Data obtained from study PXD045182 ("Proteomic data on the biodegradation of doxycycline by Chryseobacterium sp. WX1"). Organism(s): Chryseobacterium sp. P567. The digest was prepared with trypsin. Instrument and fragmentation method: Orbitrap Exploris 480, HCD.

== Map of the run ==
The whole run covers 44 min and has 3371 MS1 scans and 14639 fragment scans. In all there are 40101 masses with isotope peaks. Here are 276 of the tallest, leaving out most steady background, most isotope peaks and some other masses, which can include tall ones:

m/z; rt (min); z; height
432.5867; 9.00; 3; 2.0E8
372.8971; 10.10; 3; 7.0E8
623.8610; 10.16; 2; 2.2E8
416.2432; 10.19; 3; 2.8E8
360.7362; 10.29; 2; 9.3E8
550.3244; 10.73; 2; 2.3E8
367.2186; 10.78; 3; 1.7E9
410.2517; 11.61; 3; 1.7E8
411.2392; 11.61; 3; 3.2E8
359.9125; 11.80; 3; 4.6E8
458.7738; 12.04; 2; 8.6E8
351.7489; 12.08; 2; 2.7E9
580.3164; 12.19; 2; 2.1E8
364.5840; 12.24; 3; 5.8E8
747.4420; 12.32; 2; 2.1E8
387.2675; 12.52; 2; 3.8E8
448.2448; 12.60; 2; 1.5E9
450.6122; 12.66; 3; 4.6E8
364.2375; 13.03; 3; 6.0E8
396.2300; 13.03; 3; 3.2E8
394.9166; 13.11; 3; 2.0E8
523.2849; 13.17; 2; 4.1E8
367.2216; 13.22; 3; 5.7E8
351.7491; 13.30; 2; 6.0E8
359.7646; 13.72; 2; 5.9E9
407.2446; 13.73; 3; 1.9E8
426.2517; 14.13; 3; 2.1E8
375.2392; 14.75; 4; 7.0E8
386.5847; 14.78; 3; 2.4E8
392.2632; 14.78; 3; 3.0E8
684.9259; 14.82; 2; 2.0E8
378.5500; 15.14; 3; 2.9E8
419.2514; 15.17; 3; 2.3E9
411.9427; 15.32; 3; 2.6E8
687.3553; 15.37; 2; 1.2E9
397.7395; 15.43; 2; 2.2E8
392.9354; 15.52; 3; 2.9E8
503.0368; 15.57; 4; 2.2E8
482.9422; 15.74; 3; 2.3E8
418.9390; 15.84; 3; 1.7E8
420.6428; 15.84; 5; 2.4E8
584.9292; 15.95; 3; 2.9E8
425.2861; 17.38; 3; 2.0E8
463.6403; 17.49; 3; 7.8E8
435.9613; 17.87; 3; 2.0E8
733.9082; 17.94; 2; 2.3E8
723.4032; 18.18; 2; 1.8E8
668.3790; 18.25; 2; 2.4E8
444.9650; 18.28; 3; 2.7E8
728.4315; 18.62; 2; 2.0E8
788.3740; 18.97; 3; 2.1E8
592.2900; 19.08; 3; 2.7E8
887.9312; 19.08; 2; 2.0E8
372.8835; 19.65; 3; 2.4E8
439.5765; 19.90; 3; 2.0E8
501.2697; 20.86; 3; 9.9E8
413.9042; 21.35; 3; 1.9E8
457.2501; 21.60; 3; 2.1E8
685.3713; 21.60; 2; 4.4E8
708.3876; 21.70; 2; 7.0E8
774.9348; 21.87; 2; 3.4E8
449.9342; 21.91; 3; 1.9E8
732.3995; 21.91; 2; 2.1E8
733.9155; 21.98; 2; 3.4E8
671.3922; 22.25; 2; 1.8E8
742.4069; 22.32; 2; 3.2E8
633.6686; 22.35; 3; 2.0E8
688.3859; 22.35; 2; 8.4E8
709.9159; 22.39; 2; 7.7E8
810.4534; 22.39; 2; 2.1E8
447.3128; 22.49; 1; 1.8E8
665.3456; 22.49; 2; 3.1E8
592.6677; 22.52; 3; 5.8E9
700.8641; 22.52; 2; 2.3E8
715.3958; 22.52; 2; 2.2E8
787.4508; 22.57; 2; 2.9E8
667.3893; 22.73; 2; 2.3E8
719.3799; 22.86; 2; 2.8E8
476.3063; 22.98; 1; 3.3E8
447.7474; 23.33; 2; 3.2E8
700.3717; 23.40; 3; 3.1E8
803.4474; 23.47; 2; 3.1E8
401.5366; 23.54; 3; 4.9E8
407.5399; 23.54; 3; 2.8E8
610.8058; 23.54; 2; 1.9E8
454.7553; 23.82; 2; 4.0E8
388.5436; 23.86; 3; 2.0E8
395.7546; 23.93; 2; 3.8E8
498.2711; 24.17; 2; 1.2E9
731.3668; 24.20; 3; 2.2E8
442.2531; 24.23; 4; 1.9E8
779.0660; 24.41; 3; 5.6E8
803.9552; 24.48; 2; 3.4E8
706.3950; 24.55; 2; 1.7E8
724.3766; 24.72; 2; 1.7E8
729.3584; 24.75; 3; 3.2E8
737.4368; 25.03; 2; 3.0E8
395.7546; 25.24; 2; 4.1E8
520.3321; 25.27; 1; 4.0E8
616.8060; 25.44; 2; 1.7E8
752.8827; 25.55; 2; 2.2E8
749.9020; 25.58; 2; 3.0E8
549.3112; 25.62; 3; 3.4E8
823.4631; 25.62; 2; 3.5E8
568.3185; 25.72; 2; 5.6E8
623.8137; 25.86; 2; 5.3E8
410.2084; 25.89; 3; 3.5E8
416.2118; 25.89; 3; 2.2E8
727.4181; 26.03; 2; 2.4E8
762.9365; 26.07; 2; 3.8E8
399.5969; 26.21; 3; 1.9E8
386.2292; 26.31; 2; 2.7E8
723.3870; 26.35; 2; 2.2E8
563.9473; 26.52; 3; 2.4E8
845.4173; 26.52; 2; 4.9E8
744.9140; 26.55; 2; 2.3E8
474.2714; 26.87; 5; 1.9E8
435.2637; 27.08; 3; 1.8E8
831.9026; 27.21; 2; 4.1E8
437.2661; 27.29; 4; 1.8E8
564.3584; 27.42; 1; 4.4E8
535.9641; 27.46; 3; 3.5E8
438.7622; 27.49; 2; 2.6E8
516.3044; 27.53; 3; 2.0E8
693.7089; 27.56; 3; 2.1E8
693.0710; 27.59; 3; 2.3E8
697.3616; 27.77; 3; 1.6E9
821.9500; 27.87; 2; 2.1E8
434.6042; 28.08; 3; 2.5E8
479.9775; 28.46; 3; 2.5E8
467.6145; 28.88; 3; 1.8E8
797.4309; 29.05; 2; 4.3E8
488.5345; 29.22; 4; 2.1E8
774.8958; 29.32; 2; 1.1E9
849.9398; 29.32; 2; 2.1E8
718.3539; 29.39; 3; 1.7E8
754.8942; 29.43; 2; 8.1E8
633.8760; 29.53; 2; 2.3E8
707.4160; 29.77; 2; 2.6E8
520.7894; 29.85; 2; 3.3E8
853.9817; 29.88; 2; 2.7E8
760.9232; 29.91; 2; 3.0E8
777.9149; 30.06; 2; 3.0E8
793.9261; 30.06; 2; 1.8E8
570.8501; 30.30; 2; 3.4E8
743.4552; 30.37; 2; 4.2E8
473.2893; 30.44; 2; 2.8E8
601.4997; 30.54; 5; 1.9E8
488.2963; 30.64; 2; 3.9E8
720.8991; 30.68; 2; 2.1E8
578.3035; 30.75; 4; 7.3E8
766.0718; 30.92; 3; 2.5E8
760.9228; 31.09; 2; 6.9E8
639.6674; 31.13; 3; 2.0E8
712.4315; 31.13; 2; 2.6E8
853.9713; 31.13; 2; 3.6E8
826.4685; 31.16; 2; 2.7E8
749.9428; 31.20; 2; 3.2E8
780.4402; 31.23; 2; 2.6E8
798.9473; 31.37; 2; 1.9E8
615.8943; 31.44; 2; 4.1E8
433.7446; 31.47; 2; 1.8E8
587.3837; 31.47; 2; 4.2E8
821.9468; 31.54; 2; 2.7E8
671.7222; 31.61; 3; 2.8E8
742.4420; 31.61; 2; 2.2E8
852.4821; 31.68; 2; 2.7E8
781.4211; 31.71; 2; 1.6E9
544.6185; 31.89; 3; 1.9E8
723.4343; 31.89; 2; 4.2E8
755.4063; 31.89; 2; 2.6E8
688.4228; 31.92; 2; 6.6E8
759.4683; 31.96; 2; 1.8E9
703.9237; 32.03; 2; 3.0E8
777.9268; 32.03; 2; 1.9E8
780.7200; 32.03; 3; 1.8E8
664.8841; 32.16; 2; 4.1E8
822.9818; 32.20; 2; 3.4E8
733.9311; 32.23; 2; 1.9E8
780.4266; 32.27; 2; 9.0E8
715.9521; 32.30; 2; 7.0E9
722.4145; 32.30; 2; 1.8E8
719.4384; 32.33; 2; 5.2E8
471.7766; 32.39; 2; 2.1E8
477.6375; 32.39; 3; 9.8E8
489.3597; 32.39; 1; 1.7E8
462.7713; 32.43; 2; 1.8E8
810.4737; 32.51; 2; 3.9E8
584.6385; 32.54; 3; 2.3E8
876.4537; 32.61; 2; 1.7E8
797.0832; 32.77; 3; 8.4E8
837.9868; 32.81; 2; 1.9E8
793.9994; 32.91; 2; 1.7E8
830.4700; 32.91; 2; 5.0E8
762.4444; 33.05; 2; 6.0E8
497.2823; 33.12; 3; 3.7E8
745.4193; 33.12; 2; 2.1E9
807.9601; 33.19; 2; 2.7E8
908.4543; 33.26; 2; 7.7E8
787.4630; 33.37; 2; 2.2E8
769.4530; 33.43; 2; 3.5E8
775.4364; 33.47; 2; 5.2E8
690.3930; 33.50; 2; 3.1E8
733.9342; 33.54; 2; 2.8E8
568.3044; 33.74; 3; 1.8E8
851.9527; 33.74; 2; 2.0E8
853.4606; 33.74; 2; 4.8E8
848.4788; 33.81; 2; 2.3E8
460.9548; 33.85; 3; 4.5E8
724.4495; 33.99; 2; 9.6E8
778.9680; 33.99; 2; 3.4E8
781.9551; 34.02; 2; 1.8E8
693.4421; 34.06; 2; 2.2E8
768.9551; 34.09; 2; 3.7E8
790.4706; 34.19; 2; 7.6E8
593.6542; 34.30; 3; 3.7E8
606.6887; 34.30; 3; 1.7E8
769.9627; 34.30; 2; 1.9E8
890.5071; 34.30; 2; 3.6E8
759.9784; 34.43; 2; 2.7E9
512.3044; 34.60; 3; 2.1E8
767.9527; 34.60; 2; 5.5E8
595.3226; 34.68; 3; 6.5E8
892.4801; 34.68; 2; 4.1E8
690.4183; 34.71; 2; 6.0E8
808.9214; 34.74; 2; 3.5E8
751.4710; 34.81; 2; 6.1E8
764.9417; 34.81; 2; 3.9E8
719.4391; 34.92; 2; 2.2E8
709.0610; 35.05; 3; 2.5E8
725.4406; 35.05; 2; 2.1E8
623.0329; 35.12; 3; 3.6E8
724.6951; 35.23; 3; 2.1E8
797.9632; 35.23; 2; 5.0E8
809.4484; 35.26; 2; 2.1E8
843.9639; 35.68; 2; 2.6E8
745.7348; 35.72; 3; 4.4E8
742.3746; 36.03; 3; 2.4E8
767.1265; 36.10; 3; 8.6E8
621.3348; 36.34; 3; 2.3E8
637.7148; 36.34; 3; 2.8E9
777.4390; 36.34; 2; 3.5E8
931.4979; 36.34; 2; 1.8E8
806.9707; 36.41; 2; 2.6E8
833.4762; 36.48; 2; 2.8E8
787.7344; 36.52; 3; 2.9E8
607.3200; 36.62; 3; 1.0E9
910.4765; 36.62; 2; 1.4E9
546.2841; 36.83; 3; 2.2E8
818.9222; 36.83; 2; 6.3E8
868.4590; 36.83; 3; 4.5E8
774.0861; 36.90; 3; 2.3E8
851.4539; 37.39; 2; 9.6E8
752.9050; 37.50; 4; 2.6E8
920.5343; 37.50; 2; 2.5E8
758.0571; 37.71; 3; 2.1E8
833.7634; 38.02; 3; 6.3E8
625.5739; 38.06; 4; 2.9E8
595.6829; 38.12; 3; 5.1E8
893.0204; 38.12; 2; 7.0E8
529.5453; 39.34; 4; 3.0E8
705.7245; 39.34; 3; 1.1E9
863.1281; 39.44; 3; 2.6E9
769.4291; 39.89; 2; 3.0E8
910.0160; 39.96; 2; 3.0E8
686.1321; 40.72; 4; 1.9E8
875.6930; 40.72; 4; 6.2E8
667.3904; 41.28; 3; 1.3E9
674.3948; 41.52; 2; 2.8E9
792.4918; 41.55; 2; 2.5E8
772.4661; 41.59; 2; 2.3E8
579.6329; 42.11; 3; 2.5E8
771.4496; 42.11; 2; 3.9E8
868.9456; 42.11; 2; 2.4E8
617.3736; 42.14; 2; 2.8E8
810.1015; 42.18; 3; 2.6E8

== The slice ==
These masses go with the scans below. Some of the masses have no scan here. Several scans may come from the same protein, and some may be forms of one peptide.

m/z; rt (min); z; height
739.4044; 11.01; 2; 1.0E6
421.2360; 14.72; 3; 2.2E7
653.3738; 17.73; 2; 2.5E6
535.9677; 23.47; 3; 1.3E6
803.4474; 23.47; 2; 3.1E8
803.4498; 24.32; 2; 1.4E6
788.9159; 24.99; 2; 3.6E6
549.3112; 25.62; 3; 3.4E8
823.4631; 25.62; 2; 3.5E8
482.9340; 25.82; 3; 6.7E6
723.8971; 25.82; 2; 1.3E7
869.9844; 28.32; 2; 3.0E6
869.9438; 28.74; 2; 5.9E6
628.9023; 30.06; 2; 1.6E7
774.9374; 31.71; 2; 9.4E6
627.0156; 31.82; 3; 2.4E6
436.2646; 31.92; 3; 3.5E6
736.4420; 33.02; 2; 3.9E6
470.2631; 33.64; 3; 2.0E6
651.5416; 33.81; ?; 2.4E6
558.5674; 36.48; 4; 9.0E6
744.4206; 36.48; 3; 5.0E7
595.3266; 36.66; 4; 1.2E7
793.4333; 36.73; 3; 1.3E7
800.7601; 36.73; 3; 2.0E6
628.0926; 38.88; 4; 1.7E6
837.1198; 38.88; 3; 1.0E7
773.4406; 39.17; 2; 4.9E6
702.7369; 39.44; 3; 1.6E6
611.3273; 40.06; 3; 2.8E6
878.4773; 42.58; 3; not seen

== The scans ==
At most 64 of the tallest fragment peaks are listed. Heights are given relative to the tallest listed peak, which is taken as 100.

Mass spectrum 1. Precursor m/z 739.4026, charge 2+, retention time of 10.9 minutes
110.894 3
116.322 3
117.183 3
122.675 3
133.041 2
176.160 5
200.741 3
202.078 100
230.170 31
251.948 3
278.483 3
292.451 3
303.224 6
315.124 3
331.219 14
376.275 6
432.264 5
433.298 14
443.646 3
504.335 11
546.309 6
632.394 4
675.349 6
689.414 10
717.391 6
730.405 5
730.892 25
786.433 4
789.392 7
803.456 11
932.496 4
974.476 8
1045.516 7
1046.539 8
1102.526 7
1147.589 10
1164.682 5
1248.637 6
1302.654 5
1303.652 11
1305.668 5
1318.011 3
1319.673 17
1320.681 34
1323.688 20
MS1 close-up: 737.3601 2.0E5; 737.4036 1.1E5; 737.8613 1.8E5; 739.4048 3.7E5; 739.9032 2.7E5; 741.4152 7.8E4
Interpreted peaks: 376.275 y1+; 433.298 y2+; 504.335 y3+; 632.394 y4+; 689.414 y5+; 803.456 y6+; 932.496 y7+; 1046.539 y8+; 1147.589 y9+; 331.219 b1+; 432.264 b2+; 546.309 b3+; 675.349 b4+; 789.392 b5+; 974.476 b7+; 1045.516 b8+; 1102.526 b9+; 786.433 y6-NH3+; 303.224 a1+; 730.405 parent-H2O++; 730.892 parent-NH3++; 230.170 whole tag
Rank 1: (tmt)-TTNENGQAGK(tmt)
Chance of being right: 99%

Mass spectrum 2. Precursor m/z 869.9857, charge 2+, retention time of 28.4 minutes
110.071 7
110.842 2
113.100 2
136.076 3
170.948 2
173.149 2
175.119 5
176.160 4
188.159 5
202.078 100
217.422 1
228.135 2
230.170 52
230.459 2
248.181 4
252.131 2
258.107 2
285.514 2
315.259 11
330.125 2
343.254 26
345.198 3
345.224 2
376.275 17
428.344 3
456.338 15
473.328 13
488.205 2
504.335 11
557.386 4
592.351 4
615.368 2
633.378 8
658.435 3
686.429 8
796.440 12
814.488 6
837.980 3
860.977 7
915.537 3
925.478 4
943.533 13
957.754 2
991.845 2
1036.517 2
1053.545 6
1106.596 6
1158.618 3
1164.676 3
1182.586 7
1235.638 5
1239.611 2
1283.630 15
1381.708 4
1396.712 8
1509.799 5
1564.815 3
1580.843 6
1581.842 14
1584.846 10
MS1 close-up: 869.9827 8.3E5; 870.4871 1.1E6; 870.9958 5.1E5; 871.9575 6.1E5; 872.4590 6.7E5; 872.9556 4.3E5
Interpreted peaks: 376.275 y1+; 504.335 y2+; 633.378 y3+; 796.440 y4+; 925.478 y5+; 1053.545 y6+; 1182.586 y7+; 1283.630 y8+; 1396.712 y9+; 343.254 b1+; 456.338 b2+; 557.386 b3+; 686.429 b4+; 814.488 b5+; 943.533 b6+; 1106.596 b7+; 1235.638 b8+; 615.368 y3-H2O+; 1036.517 y6-NH3+; 315.259 a1+; 428.344 a2+; 658.435 a4+; 915.537 a6+; 860.977 parent-H2O++; 258.107 internal-EQ; 136.076 imm Y; 230.170 whole tag
Rank 1: (tmt)-LITEQEYEQK(tmt)
Chance of being right: 99%

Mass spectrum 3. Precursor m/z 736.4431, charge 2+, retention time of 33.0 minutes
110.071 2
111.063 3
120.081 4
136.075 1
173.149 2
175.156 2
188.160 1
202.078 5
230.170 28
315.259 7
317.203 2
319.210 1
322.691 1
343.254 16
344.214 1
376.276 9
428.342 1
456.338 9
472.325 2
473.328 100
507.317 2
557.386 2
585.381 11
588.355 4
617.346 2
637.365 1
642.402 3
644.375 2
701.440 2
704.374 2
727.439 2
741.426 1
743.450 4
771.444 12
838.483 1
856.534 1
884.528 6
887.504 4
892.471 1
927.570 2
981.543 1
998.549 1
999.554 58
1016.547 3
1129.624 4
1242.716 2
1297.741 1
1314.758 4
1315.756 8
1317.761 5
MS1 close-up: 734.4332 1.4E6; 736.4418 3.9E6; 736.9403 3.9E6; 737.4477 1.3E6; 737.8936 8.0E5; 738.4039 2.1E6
Interpreted peaks: 376.276 y1+; 473.328 y2+; 588.355 y3+; 701.440 y4+; 887.504 y6+; 1016.547 y7+; 1129.624 y8+; 343.254 b1+; 456.338 b2+; 585.381 b3+; 642.402 b4+; 771.444 b5+; 884.528 b6+; 999.554 b7+; 981.543 b7-H2O+; 315.259 a1+; 428.342 a2+; 557.386 a3+; 743.450 a5+; 856.534 a6+; 727.439 parent-H2O++; 230.170 whole tag
Rank 1: (tmt)-LLEGEIDPK(tmt)
Chance of being right: 99%

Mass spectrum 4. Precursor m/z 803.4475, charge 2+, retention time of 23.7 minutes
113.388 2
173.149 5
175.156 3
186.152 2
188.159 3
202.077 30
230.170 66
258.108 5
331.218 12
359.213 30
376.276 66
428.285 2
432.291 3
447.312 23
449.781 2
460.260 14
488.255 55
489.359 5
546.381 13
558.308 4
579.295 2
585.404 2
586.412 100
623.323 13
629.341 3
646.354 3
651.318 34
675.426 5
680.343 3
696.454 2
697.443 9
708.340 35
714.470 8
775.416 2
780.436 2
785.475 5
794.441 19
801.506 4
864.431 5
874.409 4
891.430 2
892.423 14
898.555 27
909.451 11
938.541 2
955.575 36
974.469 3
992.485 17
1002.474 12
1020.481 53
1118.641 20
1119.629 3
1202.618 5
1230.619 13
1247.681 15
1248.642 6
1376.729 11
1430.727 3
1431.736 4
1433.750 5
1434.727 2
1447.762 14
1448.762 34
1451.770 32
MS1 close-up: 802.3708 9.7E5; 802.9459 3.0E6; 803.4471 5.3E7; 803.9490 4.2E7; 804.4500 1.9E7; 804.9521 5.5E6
Interpreted peaks: 376.276 y1+; 489.359 y2+; 586.412 y3+; 714.470 y4+; 801.506 y5+; 898.555 y6+; 449.781 y6++; 955.575 y7+; 1118.641 y8+; 1247.681 y9+; 359.213 b1+; 488.255 b2+; 651.318 b3+; 708.340 b4+; 892.423 b6+; 1020.481 b7+; 1230.619 b9+; 697.443 y4-NH3+; 938.541 y7-NH3+; 874.409 b6-H2O+; 1002.474 b7-H2O+; 331.218 a1+; 460.260 a2+; 623.323 a3+; 680.343 a4+; 864.431 a6+; 992.485 a7+; 1202.618 a9+; 794.441 parent-H2O++; 230.170 whole tag
Rank 1: (tmt)-EEYGPSQPLK(tmt)
Chance of being right: 99%

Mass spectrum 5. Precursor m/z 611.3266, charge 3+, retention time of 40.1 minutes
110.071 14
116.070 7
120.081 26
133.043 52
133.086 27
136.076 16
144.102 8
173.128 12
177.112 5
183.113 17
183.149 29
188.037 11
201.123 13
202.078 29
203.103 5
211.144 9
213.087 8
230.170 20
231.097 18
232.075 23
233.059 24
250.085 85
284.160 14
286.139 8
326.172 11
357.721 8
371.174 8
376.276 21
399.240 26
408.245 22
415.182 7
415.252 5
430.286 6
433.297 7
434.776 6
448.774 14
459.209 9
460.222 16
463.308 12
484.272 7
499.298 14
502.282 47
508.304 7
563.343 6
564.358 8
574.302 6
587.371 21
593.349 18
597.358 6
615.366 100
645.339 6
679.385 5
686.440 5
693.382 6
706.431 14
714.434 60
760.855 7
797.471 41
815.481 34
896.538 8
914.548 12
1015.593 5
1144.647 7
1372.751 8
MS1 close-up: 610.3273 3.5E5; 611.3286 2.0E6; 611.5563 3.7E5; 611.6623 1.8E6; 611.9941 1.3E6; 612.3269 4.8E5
Interpreted peaks: 250.085 y2+; 460.222 y4+; 415.252 b3+; 502.282 b4+; 615.366 b5+; 714.434 b6+; 815.481 b7+; 914.548 b8+; 1015.593 b9+; 1144.647 b10+; 1372.751 b12+; 232.075 y2-H2O+; 484.272 b4-H2O+; 597.358 b5-H2O+; 797.471 b7-H2O+; 896.538 b8-H2O+; 587.371 a5+; 686.440 a6+; 326.172 internal-IDP; 371.174 internal-PIC(cam); 459.209 internal-TEID; 133.043 imm C(cam); 230.170 whole tag
Rank 1: (tmt)-GAGSIVTVTEIDPIC(cam)A
Chance of being right: 99%

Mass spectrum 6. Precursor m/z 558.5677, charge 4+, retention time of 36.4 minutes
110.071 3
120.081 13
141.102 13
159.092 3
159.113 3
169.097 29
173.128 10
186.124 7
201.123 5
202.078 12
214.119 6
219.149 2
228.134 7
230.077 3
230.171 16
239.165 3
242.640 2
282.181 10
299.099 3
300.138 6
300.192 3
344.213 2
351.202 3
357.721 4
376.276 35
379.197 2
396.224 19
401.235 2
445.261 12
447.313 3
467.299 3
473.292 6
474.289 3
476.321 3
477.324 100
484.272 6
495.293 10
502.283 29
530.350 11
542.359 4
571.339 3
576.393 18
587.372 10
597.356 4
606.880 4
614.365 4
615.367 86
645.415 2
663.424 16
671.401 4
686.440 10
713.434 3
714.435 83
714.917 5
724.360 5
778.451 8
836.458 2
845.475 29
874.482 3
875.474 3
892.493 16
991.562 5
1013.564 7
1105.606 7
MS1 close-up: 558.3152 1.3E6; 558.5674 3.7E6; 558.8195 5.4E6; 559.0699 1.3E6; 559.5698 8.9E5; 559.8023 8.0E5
Interpreted peaks: 376.276 y1+; 477.324 y2+; 239.165 y2++; 576.393 y3+; 663.424 y4+; 778.451 y5+; 892.493 y6+; 991.562 y7+; 1105.606 y8+; 344.213 b1+; 401.235 b2+; 502.283 b3+; 615.367 b4+; 714.435 b5+; 845.475 b6+; 1013.564 b8+; 645.415 y4-H2O+; 874.482 y6-H2O+; 875.474 y6-NH3+; 484.272 b3-H2O+; 597.356 b4-H2O+; 474.289 a3+; 587.372 a4+; 686.440 a5+; 141.102 internal-PA-CO; 169.097 internal-PA; 173.128 internal-VT-CO; 186.124 internal-NV-CO; 201.123 internal-VT; 214.119 internal-NV; 228.134 internal-IN; 230.077 internal-ND; 282.181 internal-PAI; 300.138 internal-MPA; 396.224 internal-PAIN; 495.293 internal-PAINV; 230.171 whole tag
Rank 1: (tmt)-NGTLVMPAINVNDSVTK(tmt)
Chance of being right: 99%

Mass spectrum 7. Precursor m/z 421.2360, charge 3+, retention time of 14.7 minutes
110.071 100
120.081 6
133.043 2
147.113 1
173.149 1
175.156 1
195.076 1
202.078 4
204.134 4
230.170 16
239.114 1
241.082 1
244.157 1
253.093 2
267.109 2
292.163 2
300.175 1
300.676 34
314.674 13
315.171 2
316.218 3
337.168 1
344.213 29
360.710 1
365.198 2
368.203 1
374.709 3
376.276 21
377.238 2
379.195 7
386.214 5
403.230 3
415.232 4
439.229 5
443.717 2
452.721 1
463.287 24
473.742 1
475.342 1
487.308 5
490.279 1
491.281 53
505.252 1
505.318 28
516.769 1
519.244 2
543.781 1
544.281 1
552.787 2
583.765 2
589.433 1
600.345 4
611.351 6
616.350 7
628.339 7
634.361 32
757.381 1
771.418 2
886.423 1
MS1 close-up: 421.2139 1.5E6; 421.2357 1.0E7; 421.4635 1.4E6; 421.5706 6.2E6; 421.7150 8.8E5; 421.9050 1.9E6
Interpreted peaks: 376.276 y1+; 505.318 y2+; 634.361 y3+; 771.418 y4+; 386.214 y4++; 344.213 b2+; 491.281 b3+; 628.339 b4+; 314.674 b4++; 757.381 b5+; 379.195 b5++; 886.423 b6+; 443.717 b6++; 487.308 y2-H2O+; 616.350 y3-H2O+; 316.218 a2+; 463.287 a3+; 600.345 a4+; 415.232 parent-H2O+++; 239.114 internal-HQ(deam)-CO; 267.109 internal-HQ(deam); 110.071 imm H; 120.081 imm F; 230.170 whole tag
Rank 1: (tmt)-GGFHQ(deam)Q(deam)K(tmt)
Chance of being right: 99%

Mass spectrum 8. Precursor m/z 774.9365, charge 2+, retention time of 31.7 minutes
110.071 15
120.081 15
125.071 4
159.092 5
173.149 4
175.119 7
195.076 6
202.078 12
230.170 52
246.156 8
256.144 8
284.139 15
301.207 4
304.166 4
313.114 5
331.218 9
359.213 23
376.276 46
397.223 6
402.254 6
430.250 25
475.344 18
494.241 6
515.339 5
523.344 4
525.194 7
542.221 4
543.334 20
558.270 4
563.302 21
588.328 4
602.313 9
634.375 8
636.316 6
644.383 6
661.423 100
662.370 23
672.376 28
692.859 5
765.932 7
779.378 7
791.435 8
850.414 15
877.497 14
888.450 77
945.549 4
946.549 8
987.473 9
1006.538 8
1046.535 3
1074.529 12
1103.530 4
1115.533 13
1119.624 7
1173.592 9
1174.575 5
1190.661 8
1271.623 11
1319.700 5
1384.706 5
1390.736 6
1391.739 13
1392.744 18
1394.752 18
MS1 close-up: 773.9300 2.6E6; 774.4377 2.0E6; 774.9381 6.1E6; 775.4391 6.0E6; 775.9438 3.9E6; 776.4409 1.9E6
Interpreted peaks: 376.276 y1+; 877.497 y5+; 1006.538 y6+; 1119.624 y7+; 301.207 b1+; 430.250 b2+; 543.334 b3+; 672.376 b4+; 1173.592 b8+; 402.254 a2+; 515.339 a3+; 644.383 a4+; 765.932 parent-H2O++; 159.092 imm W; 230.170 whole tag
Rank 1: (tmt)-AEIESWIDK(tmt)
Chance of being right: 70%

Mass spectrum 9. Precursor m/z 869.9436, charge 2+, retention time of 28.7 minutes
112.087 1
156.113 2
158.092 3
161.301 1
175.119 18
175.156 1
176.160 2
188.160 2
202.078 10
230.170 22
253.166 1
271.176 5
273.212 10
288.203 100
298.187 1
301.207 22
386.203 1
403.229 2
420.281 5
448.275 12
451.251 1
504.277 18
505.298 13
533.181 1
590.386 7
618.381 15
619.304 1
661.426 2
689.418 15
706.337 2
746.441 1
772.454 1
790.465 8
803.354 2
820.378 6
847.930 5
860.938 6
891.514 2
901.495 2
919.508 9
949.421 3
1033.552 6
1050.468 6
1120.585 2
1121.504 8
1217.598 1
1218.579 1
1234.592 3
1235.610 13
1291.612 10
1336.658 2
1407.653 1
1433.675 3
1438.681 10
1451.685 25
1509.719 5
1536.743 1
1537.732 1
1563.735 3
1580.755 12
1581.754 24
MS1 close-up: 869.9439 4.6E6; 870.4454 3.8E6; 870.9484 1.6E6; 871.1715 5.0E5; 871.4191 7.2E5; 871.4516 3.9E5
Interpreted peaks: 175.119 y1+; 288.203 y2+; 403.229 y3+; 504.277 y4+; 619.304 y5+; 706.337 y6+; 820.378 y7+; 949.421 y8+; 1050.468 y9+; 1121.504 y10+; 1234.592 y11+; 1291.612 y12+; 1438.681 y13+; 301.207 b1+; 448.275 b2+; 505.298 b3+; 618.381 b4+; 689.418 b5+; 790.465 b6+; 919.508 b7+; 1033.552 b8+; 1120.585 b9+; 1235.610 b10+; 1336.658 b11+; 1451.685 b12+; 158.092 y1-NH3+; 271.176 y2-NH3+; 386.203 y3-NH3+; 803.354 y7-NH3+; 772.454 b6-H2O+; 901.495 b7-H2O+; 1217.598 b10-H2O+; 1218.579 b10-NH3+; 1433.675 b12-H2O+; 273.212 a1+; 420.281 a2+; 590.386 a4+; 661.426 a5+; 891.514 a7+; 860.938 parent-H2O++; 112.087 imm R-NH3; 230.170 whole tag
Rank 1: (tmt)-AFGLATENSDTDIR
Chance of being right: 99%

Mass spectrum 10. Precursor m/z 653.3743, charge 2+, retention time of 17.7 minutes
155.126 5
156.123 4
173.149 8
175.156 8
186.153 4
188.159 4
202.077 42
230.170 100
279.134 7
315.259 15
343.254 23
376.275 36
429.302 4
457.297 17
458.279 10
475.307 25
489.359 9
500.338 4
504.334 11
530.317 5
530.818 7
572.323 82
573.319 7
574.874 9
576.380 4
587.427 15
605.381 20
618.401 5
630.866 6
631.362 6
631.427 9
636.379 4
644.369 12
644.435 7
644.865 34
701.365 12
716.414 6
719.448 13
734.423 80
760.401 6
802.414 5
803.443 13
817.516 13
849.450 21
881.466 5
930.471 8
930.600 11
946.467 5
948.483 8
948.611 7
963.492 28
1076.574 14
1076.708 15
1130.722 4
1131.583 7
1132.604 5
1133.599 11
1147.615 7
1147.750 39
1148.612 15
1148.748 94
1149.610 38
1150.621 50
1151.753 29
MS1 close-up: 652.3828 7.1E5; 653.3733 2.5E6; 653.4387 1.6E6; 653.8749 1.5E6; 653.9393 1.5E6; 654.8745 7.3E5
Interpreted peaks: 376.275 y1+; 504.334 y2+; 605.381 y3+; 734.423 y4+; 849.450 y5+; 963.492 y6+; 343.254 b1+; 457.297 b2+; 572.323 b3+; 701.365 b4+; 802.414 b5+; 930.471 b6+; 716.414 y4-H2O+; 946.467 y6-NH3+; 315.259 a1+; 429.302 a2+; 644.369 parent-H2O++; 644.865 parent-NH3++; 230.170 whole tag
Rank 1: (tmt)-LNN(deam)ETQK(tmt)
Chance of being right: 99%

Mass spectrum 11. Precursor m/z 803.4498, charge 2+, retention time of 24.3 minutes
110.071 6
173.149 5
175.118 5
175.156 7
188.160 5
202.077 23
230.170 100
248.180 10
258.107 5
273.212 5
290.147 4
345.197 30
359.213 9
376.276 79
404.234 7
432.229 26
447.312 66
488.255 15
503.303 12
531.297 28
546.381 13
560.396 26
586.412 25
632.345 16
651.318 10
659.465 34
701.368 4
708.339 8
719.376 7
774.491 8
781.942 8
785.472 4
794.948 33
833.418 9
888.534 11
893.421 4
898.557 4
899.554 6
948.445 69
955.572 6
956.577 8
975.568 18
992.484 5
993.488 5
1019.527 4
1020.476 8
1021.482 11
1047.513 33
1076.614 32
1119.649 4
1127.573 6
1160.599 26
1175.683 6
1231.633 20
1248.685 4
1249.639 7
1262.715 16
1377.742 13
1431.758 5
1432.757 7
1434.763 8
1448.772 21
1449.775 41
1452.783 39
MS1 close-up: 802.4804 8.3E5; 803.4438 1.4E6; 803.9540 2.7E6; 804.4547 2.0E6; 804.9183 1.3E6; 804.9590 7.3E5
Same precursor as scan 4. Shared peaks include that scan's b2+, b3+, b4+, b7+, y1+, y3+, y6+ and y7+.
Interpreted peaks: 376.276 y1+; 586.412 y3+; 898.557 y6+; 955.572 y7+; 359.213 b1+; 488.255 b2+; 651.318 b3+; 708.339 b4+; 1020.476 b7+; 992.484 a7+; 230.170 whole tag; 993.488 a7+ M+1
Rank 1: (tmt)-EEYGPSQPLK(tmt)
Chance of being right: 99%

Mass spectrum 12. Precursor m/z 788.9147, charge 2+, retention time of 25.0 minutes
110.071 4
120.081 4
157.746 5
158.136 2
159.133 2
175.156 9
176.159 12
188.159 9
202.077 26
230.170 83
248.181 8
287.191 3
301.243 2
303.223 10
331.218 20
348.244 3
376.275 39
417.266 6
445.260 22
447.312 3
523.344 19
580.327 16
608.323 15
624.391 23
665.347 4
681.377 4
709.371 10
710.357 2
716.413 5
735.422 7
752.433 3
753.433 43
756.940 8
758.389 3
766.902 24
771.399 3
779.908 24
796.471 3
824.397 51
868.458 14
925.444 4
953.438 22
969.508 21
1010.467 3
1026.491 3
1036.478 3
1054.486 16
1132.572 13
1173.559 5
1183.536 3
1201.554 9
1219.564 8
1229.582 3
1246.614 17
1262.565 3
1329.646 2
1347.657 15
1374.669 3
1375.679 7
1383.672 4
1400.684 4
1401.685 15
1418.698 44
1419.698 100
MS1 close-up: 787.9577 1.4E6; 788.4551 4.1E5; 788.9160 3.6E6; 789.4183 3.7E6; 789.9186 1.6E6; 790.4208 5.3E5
Interpreted peaks: 376.275 y1+; 523.344 y2+; 624.391 y3+; 753.433 y4+; 868.458 y5+; 969.508 y6+; 1132.572 y7+; 1246.614 y8+; 331.218 b1+; 445.260 b2+; 608.323 b3+; 709.371 b4+; 824.397 b5+; 953.438 b6+; 1054.486 b7+; 1201.554 b8+; 735.422 y4-H2O+; 1229.582 y8-NH3+; 1036.478 b7-H2O+; 1183.536 b8-H2O+; 303.223 a1+; 417.266 a2+; 580.327 a3+; 681.377 a4+; 925.444 a6+; 1026.491 a7+; 1173.559 a8+; 779.908 parent-H2O++; 120.081 imm F; 230.170 whole tag
Rank 1: (tmt)-TNYTDETFK(tmt)
Chance of being right: 99%

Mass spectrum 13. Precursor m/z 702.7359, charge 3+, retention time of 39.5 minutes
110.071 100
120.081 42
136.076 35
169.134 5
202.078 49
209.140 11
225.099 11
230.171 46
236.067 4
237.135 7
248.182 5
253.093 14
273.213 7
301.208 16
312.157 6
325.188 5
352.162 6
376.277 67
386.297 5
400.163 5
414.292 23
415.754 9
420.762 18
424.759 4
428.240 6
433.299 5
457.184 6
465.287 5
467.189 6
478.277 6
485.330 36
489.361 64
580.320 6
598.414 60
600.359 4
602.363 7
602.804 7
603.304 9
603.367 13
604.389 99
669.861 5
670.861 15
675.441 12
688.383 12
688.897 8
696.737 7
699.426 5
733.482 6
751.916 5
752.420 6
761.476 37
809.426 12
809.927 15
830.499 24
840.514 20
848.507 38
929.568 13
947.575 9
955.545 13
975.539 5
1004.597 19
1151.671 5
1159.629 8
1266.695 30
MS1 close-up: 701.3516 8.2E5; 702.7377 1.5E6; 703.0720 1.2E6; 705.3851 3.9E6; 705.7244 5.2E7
Interpreted peaks: 376.277 y1+; 489.361 y2+; 604.389 y3+; 840.514 y5+; 420.762 y5++; 955.545 y6+; 478.277 y6++; 1159.629 y8+; 580.320 y8++; 301.208 b1+; 414.292 b2+; 485.330 b3+; 598.414 b4+; 761.476 b5+; 848.507 b6+; 947.575 b7+; 1004.597 b8+; 1151.671 b9+; 1266.695 b10+; 751.916 b12++; 809.426 b13++; 830.499 b6-H2O+; 929.568 b7-H2O+; 273.213 a1+; 386.297 a2+; 733.482 a5+; 696.737 parent-H2O+++; 209.140 internal-HV-CO; 225.099 internal-DH-CO; 237.135 internal-HV; 253.093 internal-DH; 352.162 internal-DHV; 400.163 internal-FDH; 457.184 internal-GFDH; 467.189 internal-DHVD; 110.071 imm H; 120.081 imm F; 136.076 imm Y; 230.171 whole tag; 752.420 b12++ M+1; 809.927 b13++ M+1
Rank 1: (tmt)-AIALYSVGFDHVDIK(tmt)
Chance of being right: 99%

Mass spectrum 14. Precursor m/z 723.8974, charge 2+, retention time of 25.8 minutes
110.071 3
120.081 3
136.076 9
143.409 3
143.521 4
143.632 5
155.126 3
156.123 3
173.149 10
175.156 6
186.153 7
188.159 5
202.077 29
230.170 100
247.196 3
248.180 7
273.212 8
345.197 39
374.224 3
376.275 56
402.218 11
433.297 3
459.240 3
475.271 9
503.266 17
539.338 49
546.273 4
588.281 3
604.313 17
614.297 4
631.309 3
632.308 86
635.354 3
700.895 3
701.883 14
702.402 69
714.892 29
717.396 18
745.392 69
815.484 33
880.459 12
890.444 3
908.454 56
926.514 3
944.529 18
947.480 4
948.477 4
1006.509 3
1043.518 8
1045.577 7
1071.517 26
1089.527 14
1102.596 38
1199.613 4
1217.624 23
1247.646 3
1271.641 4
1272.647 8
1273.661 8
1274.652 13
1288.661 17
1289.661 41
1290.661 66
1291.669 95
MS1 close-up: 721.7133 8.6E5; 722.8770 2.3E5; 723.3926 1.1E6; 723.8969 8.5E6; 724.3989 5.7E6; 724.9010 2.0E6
Interpreted peaks: 376.275 y1+; 539.338 y2+; 702.402 y3+; 815.484 y4+; 944.529 y5+; 1045.577 y6+; 1102.596 y7+; 345.197 b1+; 402.218 b2+; 503.266 b3+; 632.308 b4+; 745.392 b5+; 908.454 b6+; 1071.517 b7+; 926.514 y5-H2O+; 614.297 b4-H2O+; 890.444 b6-H2O+; 374.224 a2+; 475.271 a3+; 604.313 a4+; 717.396 a5+; 880.459 a6+; 1043.518 a7+; 714.892 parent-H2O++; 136.076 imm Y; 230.170 whole tag
Rank 1: (tmt)-DGTEIYYK(tmt)
Chance of being right: 99%

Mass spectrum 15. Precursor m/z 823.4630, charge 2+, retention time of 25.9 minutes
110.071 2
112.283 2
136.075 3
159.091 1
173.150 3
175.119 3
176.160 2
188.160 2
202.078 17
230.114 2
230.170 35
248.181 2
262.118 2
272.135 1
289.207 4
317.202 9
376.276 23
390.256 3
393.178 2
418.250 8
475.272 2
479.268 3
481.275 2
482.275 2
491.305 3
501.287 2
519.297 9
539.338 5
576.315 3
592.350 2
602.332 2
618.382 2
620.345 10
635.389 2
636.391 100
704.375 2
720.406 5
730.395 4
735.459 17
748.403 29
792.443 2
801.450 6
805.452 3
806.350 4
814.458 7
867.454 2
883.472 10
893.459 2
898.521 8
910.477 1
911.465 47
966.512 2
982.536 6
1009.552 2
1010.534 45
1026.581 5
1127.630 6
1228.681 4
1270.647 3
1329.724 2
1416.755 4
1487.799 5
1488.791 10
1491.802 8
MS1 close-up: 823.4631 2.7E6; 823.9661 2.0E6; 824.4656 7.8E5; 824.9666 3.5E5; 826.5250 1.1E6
Interpreted peaks: 376.276 y1+; 539.338 y2+; 636.391 y3+; 735.459 y4+; 898.521 y5+; 1026.581 y6+; 1127.630 y7+; 1228.681 y8+; 1329.724 y9+; 317.202 b1+; 418.250 b2+; 519.297 b3+; 620.345 b4+; 748.403 b5+; 911.465 b6+; 1010.534 b7+; 1270.647 b9+; 618.382 y3-H2O+; 1009.552 y6-NH3+; 501.287 b3-H2O+; 602.332 b4-H2O+; 730.395 b5-H2O+; 893.459 b6-H2O+; 289.207 a1+; 390.256 a2+; 491.305 a3+; 592.350 a4+; 720.406 a5+; 883.472 a6+; 982.536 a7+; 814.458 parent-H2O++; 230.114 internal-TQ; 393.178 internal-TQY; 136.075 imm Y; 230.170 whole tag
Rank 1: (tmt)-STTTQYVPYK(tmt)
Chance of being right: 99%

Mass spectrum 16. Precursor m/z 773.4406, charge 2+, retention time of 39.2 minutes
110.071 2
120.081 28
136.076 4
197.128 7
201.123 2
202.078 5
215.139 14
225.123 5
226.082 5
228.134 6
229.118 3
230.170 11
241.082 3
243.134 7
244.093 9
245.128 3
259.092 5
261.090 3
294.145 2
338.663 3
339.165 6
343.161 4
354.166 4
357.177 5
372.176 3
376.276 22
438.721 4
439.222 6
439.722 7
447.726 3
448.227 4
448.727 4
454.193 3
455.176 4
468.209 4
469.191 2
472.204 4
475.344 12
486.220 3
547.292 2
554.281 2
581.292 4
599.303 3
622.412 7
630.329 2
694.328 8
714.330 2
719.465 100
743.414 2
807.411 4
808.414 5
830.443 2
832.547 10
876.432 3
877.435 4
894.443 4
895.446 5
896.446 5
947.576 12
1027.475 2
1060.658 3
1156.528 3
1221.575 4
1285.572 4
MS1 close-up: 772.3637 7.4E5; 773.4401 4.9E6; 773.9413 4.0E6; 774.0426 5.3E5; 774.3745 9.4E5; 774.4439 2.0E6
Interpreted peaks: 376.276 y1+; 475.344 y2+; 622.412 y3+; 719.465 y4+; 832.547 y5+; 947.576 y6+; 1060.658 y7+; 243.134 b2+; 372.176 b3+; 486.220 b4+; 599.303 b5+; 714.330 b6+; 225.123 b2-H2O+; 354.166 b3-H2O+; 468.209 b4-H2O+; 469.191 b4-NH3+; 581.292 b5-H2O+; 215.139 a2+; 201.123 internal-LD-CO; 226.082 internal-EN-H2O; 228.134 internal-NL; 229.118 internal-LD; 244.093 internal-EN; 245.128 internal-PF; 339.165 internal-IEN-H2O; 343.161 internal-NLD; 357.177 internal-IEN; 472.204 internal-ENLD; 120.081 imm F; 230.170 whole tag
Rank 1: EIENLDIPFVK(tmt)
Chance of being right: 99%

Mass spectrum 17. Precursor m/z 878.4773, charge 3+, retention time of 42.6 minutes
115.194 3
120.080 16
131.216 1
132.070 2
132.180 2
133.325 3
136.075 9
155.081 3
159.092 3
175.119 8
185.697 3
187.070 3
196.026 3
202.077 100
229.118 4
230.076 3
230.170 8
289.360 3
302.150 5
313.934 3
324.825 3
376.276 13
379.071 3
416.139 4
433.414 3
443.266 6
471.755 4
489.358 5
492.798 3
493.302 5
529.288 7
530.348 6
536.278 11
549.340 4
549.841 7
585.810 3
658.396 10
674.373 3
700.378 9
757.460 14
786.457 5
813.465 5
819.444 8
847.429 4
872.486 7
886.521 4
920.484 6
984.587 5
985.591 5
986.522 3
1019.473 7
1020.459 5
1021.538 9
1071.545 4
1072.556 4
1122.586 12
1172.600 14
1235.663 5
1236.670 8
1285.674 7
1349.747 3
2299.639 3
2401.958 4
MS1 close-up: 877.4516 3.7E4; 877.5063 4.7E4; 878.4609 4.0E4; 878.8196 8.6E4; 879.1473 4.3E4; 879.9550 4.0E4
Interpreted peaks: 175.119 y1+; 819.444 y7+; 920.484 y8+; 1021.538 y9+; 1122.586 y10+; 1235.663 y11+; 658.396 b4+; 757.460 b5+; 872.486 b6+; 986.522 b7+; 1172.600 b9+; 1285.674 b10+; 416.139 internal-DNAD; 120.080 imm F; 230.170 whole tag; 1236.670 y11+ M+1
Rank 1: (tmt)-LDTVVDNADIIITTTGNFNIVR
Chance of being right: 90%

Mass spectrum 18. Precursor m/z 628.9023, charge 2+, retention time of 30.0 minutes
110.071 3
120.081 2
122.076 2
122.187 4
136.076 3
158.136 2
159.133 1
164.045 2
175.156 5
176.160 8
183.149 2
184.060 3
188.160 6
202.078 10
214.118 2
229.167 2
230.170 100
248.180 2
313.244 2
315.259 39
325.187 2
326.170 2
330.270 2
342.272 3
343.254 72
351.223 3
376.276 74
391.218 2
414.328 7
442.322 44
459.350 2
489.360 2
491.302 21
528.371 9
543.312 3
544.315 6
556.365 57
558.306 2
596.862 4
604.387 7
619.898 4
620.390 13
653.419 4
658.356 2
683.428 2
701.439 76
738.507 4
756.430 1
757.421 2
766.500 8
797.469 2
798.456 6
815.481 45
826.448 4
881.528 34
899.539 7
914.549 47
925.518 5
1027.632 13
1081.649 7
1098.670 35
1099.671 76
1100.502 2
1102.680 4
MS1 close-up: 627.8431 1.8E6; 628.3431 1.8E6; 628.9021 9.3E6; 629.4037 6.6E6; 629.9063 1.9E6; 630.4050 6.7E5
Interpreted peaks: 376.276 y1+; 491.302 y2+; 604.387 y3+; 701.439 y4+; 351.223 y4++; 815.481 y5+; 914.549 y6+; 343.254 b1+; 442.322 b2+; 556.365 b3+; 653.419 b4+; 766.500 b5+; 881.528 b6+; 683.428 y4-H2O+; 797.469 y5-H2O+; 798.456 y5-NH3+; 315.259 a1+; 414.328 a2+; 528.371 a3+; 738.507 a5+; 619.898 parent-H2O++; 620.390 parent-NH3++; 214.118 internal-VN; 325.187 internal-NPI; 326.170 internal-PID; 230.170 whole tag
Rank 1: (tmt)-IVNPIDK(tmt)
Chance of being right: 99%

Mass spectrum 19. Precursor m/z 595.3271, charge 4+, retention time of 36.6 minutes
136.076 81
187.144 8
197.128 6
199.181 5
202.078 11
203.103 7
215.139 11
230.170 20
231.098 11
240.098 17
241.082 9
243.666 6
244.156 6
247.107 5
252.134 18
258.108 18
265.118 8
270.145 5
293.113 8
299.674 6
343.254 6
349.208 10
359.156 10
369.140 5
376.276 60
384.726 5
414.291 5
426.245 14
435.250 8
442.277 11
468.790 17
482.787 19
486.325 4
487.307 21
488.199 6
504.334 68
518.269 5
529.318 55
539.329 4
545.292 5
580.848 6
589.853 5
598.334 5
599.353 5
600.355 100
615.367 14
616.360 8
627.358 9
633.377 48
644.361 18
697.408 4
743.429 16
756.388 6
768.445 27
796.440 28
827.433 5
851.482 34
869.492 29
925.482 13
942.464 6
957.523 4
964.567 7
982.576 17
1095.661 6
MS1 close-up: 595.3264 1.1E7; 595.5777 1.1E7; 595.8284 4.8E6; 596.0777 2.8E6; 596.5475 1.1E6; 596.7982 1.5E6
Relative to scan 2, the neutral mass is about 639.32 Da heavier. Recurring here: that scan's b1+, y1+, y2+, y3+, y4+ and y5+. Shifted by that mass: that scan's b2+ to 1095.661 (b9+ here).
Interpreted peaks: 376.276 y1+; 504.334 y2+; 633.377 y3+; 796.440 y4+; 925.482 y5+; 343.254 b1+; 414.291 b2+; 529.318 b3+; 600.355 b4+; 697.408 b5+; 768.445 b6+; 869.492 b7+; 982.576 b8+; 1095.661 b9+; 486.325 y2-H2O+; 487.307 y2-NH3+; 244.156 y2-NH3++; 615.367 y3-H2O+; 518.269 y6-H2O++; 851.482 b7-H2O+; 964.567 b8-H2O+; 187.144 internal-TL-CO; 197.128 internal-TL-H2O; 203.103 internal-TE-CO; 215.139 internal-TL; 231.098 internal-TE; 240.098 internal-EQ-H2O; 252.134 internal-PAT-H2O; 258.108 internal-EQ; 265.118 internal-EY-CO; 270.145 internal-PAT; 293.113 internal-EY; 359.156 internal-TEQ; 488.199 internal-TEQE; 136.076 imm Y; 230.170 whole tag
Rank 1: (tmt)-LADAPATLITEQEYEQK(tmt)
Chance of being right: 99%

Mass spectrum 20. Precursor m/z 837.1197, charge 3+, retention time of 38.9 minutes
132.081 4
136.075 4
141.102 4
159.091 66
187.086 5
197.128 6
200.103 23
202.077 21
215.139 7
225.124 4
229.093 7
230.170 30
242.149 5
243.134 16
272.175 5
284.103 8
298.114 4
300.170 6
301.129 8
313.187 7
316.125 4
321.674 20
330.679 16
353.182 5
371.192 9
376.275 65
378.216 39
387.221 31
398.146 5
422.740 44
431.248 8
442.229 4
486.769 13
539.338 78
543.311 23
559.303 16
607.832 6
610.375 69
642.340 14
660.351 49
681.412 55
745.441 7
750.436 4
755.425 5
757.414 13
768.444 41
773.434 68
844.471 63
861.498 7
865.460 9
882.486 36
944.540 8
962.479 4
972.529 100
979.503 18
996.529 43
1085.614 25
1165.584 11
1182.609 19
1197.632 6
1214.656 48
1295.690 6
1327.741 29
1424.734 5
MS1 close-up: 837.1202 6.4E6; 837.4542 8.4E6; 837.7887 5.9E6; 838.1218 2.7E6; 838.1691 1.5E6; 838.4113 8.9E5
Interpreted peaks: 376.275 y1+; 539.338 y2+; 610.375 y3+; 681.412 y4+; 768.444 y5+; 882.486 y6+; 996.529 y7+; 1182.609 y8+; 1295.690 y9+; 1424.734 y10+; 431.248 b2+; 559.303 b3+; 660.351 b4+; 773.434 b5+; 844.471 b6+; 972.529 b7+; 1085.614 b8+; 1214.656 b9+; 1327.741 b10+; 750.436 y5-H2O+; 865.460 y6-NH3+; 979.503 y7-NH3+; 1165.584 y8-NH3+; 642.340 b4-H2O+; 755.425 b5-H2O+; 1197.632 b9-NH3+; 745.441 a5+; 944.540 a7+; 197.128 internal-TL-H2O; 200.103 internal-AQ; 215.139 internal-TL; 225.124 internal-IE-H2O; 229.093 internal-NN; 242.149 internal-QI; 243.134 internal-IE; 272.175 internal-LW-CO; 298.114 internal-NNS-H2O; 300.170 internal-LW; 301.129 internal-WN; 313.187 internal-LAQ; 316.125 internal-NNS; 353.182 internal-QIE-H2O; 371.192 internal-QIE; 442.229 internal-AQIE; 136.075 imm Y; 159.091 imm W; 230.170 whole tag
Rank 1: (tmt)-SNQTLAQIELWNNSAAYK(tmt)
Chance of being right: 99%

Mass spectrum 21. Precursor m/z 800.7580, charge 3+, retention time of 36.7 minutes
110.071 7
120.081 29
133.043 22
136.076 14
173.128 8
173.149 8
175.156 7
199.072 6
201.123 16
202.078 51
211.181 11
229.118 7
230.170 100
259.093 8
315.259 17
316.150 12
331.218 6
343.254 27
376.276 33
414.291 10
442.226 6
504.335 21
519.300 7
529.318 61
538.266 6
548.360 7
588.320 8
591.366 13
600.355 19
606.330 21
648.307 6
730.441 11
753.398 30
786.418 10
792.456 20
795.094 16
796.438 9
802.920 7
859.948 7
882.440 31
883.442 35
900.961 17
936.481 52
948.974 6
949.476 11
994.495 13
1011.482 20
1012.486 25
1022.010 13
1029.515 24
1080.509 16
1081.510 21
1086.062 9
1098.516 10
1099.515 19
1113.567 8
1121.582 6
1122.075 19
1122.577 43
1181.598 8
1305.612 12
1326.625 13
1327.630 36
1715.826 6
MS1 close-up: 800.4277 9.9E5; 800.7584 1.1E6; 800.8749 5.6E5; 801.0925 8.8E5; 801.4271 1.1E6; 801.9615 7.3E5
Relative to scan 19, the neutral mass is about 21.97 Da heavier. Shared peaks include that scan's b1+, b2+, b3+, b4+, y1+, y2+ and y4+.
Interpreted peaks: 376.276 y1+; 504.335 y2+; 796.438 y4+; 1305.612 y8+; 900.961 y13++; 936.481 y14++; 1029.515 y16++; 343.254 b1+; 414.291 b2+; 529.318 b3+; 600.355 b4+; 315.259 a1+; 136.076 imm Y; 230.170 whole tag
Rank 1: (tmt)-LADAPATLITEQEYEQK(tmt) + a sodium ion in place of a proton (+21.982 Da) (site open)
Chance of being right: 90%

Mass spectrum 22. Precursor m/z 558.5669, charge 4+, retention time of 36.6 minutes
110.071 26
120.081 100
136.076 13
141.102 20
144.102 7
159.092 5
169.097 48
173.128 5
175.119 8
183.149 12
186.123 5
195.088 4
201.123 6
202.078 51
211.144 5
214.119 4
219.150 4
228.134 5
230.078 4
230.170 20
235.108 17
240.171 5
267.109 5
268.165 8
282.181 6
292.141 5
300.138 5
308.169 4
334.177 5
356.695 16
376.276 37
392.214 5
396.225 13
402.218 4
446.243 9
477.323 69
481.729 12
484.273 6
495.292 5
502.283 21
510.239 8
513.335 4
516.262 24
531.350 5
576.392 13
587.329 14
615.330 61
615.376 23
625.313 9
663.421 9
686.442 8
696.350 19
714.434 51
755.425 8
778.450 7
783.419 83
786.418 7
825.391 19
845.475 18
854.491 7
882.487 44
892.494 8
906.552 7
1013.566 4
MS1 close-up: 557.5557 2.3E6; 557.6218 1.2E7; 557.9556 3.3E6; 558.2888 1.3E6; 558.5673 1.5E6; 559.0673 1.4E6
The same precursor as scan 6 and at about the same time. Recurring here: that scan's b6+, b8+, y1+, y2+, y3+, y4+, y5+ and y6+.
Interpreted peaks: 376.276 y1+; 477.323 y2+; 576.392 y3+; 663.421 y4+; 778.450 y5+; 892.494 y6+; 502.283 b3+; 714.434 b5+; 845.475 b6+; 1013.566 b8+; 484.273 b3-H2O+; 686.442 a5+; 282.181 internal-PAI; 300.138 internal-MPA; 396.225 internal-PAIN; 495.292 internal-PAINV; 230.170 whole tag
Rank 1: (tmt)-NGTLVMPAINVNDSVTK(tmt)
Chance of being right: 99%

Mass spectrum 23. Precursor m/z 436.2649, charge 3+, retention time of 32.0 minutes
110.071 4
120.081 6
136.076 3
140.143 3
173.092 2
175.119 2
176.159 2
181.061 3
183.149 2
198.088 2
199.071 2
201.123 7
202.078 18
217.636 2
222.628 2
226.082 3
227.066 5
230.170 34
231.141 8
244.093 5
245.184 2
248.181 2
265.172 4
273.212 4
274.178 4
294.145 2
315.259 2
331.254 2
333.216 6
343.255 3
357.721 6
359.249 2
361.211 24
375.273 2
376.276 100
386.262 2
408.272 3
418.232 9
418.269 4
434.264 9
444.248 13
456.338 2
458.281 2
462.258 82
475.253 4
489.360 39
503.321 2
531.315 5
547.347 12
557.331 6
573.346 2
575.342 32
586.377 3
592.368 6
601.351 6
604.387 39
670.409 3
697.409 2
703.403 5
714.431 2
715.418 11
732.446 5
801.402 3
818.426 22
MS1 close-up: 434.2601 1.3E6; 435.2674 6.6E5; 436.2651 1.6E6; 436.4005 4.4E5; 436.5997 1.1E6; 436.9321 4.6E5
Interpreted peaks: 376.276 y1+; 489.360 y2+; 245.184 y2++; 604.387 y3+; 732.446 y4+; 361.211 b1+; 462.258 b2+; 575.342 b3+; 703.403 b4+; 818.426 b5+; 359.249 y1-NH3+; 586.377 y3-H2O+; 714.431 y4-H2O+; 715.418 y4-NH3+; 357.721 y4-H2O++; 444.248 b2-H2O+; 557.331 b3-H2O+; 801.402 b5-NH3+; 333.216 a1+; 434.264 a2+; 547.347 a3+; 244.093 internal-QD; 230.170 whole tag
Rank 1: (tmt)-MTIQDLK(tmt)
Chance of being right: 98%

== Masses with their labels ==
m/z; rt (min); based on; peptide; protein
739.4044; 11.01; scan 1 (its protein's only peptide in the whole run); (tmt)-TTNENGQAGK(tmt); AraC family transcriptional regulator (A0A411DIK8) (rests on one peptide)
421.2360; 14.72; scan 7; (tmt)-GGFHQ(deam)Q(deam)K(tmt); a variant or close relative of Glyoxylate/hydroxypyruvate reductase B (A0A411DMG2)
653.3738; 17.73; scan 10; (tmt)-LNN(deam)ETQK(tmt); Uncharacterized protein (A0A411DTV8)
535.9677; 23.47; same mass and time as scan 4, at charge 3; (tmt)-EEYGPSQPLK(tmt); ahcY
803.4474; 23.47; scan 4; (tmt)-EEYGPSQPLK(tmt); ahcY
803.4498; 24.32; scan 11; (tmt)-EEYGPSQPLK(tmt); ahcY
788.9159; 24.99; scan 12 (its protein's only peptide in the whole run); (tmt)-TNYTDETFK(tmt); Tetratricopeptide repeat protein (A0A411DHI2) (rests on one peptide)
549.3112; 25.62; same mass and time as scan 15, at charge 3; (tmt)-STTTQYVPYK(tmt); ahcY
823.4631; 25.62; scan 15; (tmt)-STTTQYVPYK(tmt); ahcY
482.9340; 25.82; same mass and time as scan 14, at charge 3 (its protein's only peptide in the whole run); (tmt)-DGTEIYYK(tmt); Alpha/beta hydrolase (A0A411DMU1) (rests on one peptide)
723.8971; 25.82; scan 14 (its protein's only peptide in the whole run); (tmt)-DGTEIYYK(tmt); Alpha/beta hydrolase (A0A411DMU1) (rests on one peptide)
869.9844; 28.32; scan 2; (tmt)-LITEQEYEQK(tmt); Uncharacterized protein (A0A411DTV8)
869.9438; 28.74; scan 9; (tmt)-AFGLATENSDTDIR; Nucleotidyltransferase (A0A411DQK8)
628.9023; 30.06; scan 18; (tmt)-IVNPIDK(tmt); Nucleotidyltransferase (A0A411DQK8)
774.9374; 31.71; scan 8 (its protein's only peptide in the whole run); (tmt)-AEIESWIDK(tmt) (uncertain); Nuclear transport factor 2 family protein (A0A411DID6), if the peptide is right (rests on one peptide)
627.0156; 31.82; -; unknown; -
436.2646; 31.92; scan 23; (tmt)-MTIQDLK(tmt); Nucleotidyltransferase (A0A411DQK8)
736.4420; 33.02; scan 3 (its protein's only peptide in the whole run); (tmt)-LLEGEIDPK(tmt); OsmC family peroxiredoxin (A0A411DNA5) (rests on one peptide)
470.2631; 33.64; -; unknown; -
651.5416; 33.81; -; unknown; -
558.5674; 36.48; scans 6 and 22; (tmt)-NGTLVMPAINVNDSVTK(tmt); ahcY
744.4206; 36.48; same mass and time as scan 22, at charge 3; (tmt)-NGTLVMPAINVNDSVTK(tmt); ahcY
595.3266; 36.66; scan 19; (tmt)-LADAPATLITEQEYEQK(tmt); Uncharacterized protein (A0A411DTV8)
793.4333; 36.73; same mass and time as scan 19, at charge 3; (tmt)-LADAPATLITEQEYEQK(tmt); Uncharacterized protein (A0A411DTV8)
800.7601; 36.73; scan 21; (tmt)-LADAPATLITEQEYEQK(tmt) + a sodium ion in place of a proton (+21.982 Da) (site open); Uncharacterized protein (A0A411DTV8)
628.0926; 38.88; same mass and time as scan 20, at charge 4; (tmt)-SNQTLAQIELWNNSAAYK(tmt); ahcY
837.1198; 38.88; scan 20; (tmt)-SNQTLAQIELWNNSAAYK(tmt); ahcY
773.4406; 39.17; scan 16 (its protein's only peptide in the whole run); EIENLDIPFVK(tmt); DUF3575 domain-containing protein (A0AAD0YW10) (rests on one peptide)
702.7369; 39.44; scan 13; (tmt)-AIALYSVGFDHVDIK(tmt); Glyoxylate/hydroxypyruvate reductase B (A0A411DMG2)
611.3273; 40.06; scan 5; (tmt)-GAGSIVTVTEIDPIC(cam)A; ahcY
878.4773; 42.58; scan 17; (tmt)-LDTVVDNADIIITTTGNFNIVR; ahcY

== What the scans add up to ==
- Scans 2, 10, 19 and 21: 3 peptides of Uncharacterized protein (EU348_11330, A0A411DTV8, Chryseobacterium indologenes). These scans cover residues 59-75 and 136-142 of its 149 residues.
- Scans 4, 5, 6, 11, 15, 17, 20 and 22: 6 peptides of Adenosylhomocysteinase (ahcY, A0A0N0ZYW2, Chryseobacterium indologenes). These scans cover residues 2-11, 40-49, 175-191, 239-254, 267-288 and 368-385 of its 437 residues.
- Scans 7 and 13: 2 peptides of Glyoxylate/hydroxypyruvate reductase B (EU348_10285, A0A411DMG2, Chryseobacterium indologenes) or of its close relatives.
- Scans 9, 18 and 23: 3 peptides of Nucleotidyltransferase (EU348_16275, A0A411DQK8, Chryseobacterium indologenes). These scans cover residues 1-7, 22-35 and 133-139 of its 354 residues.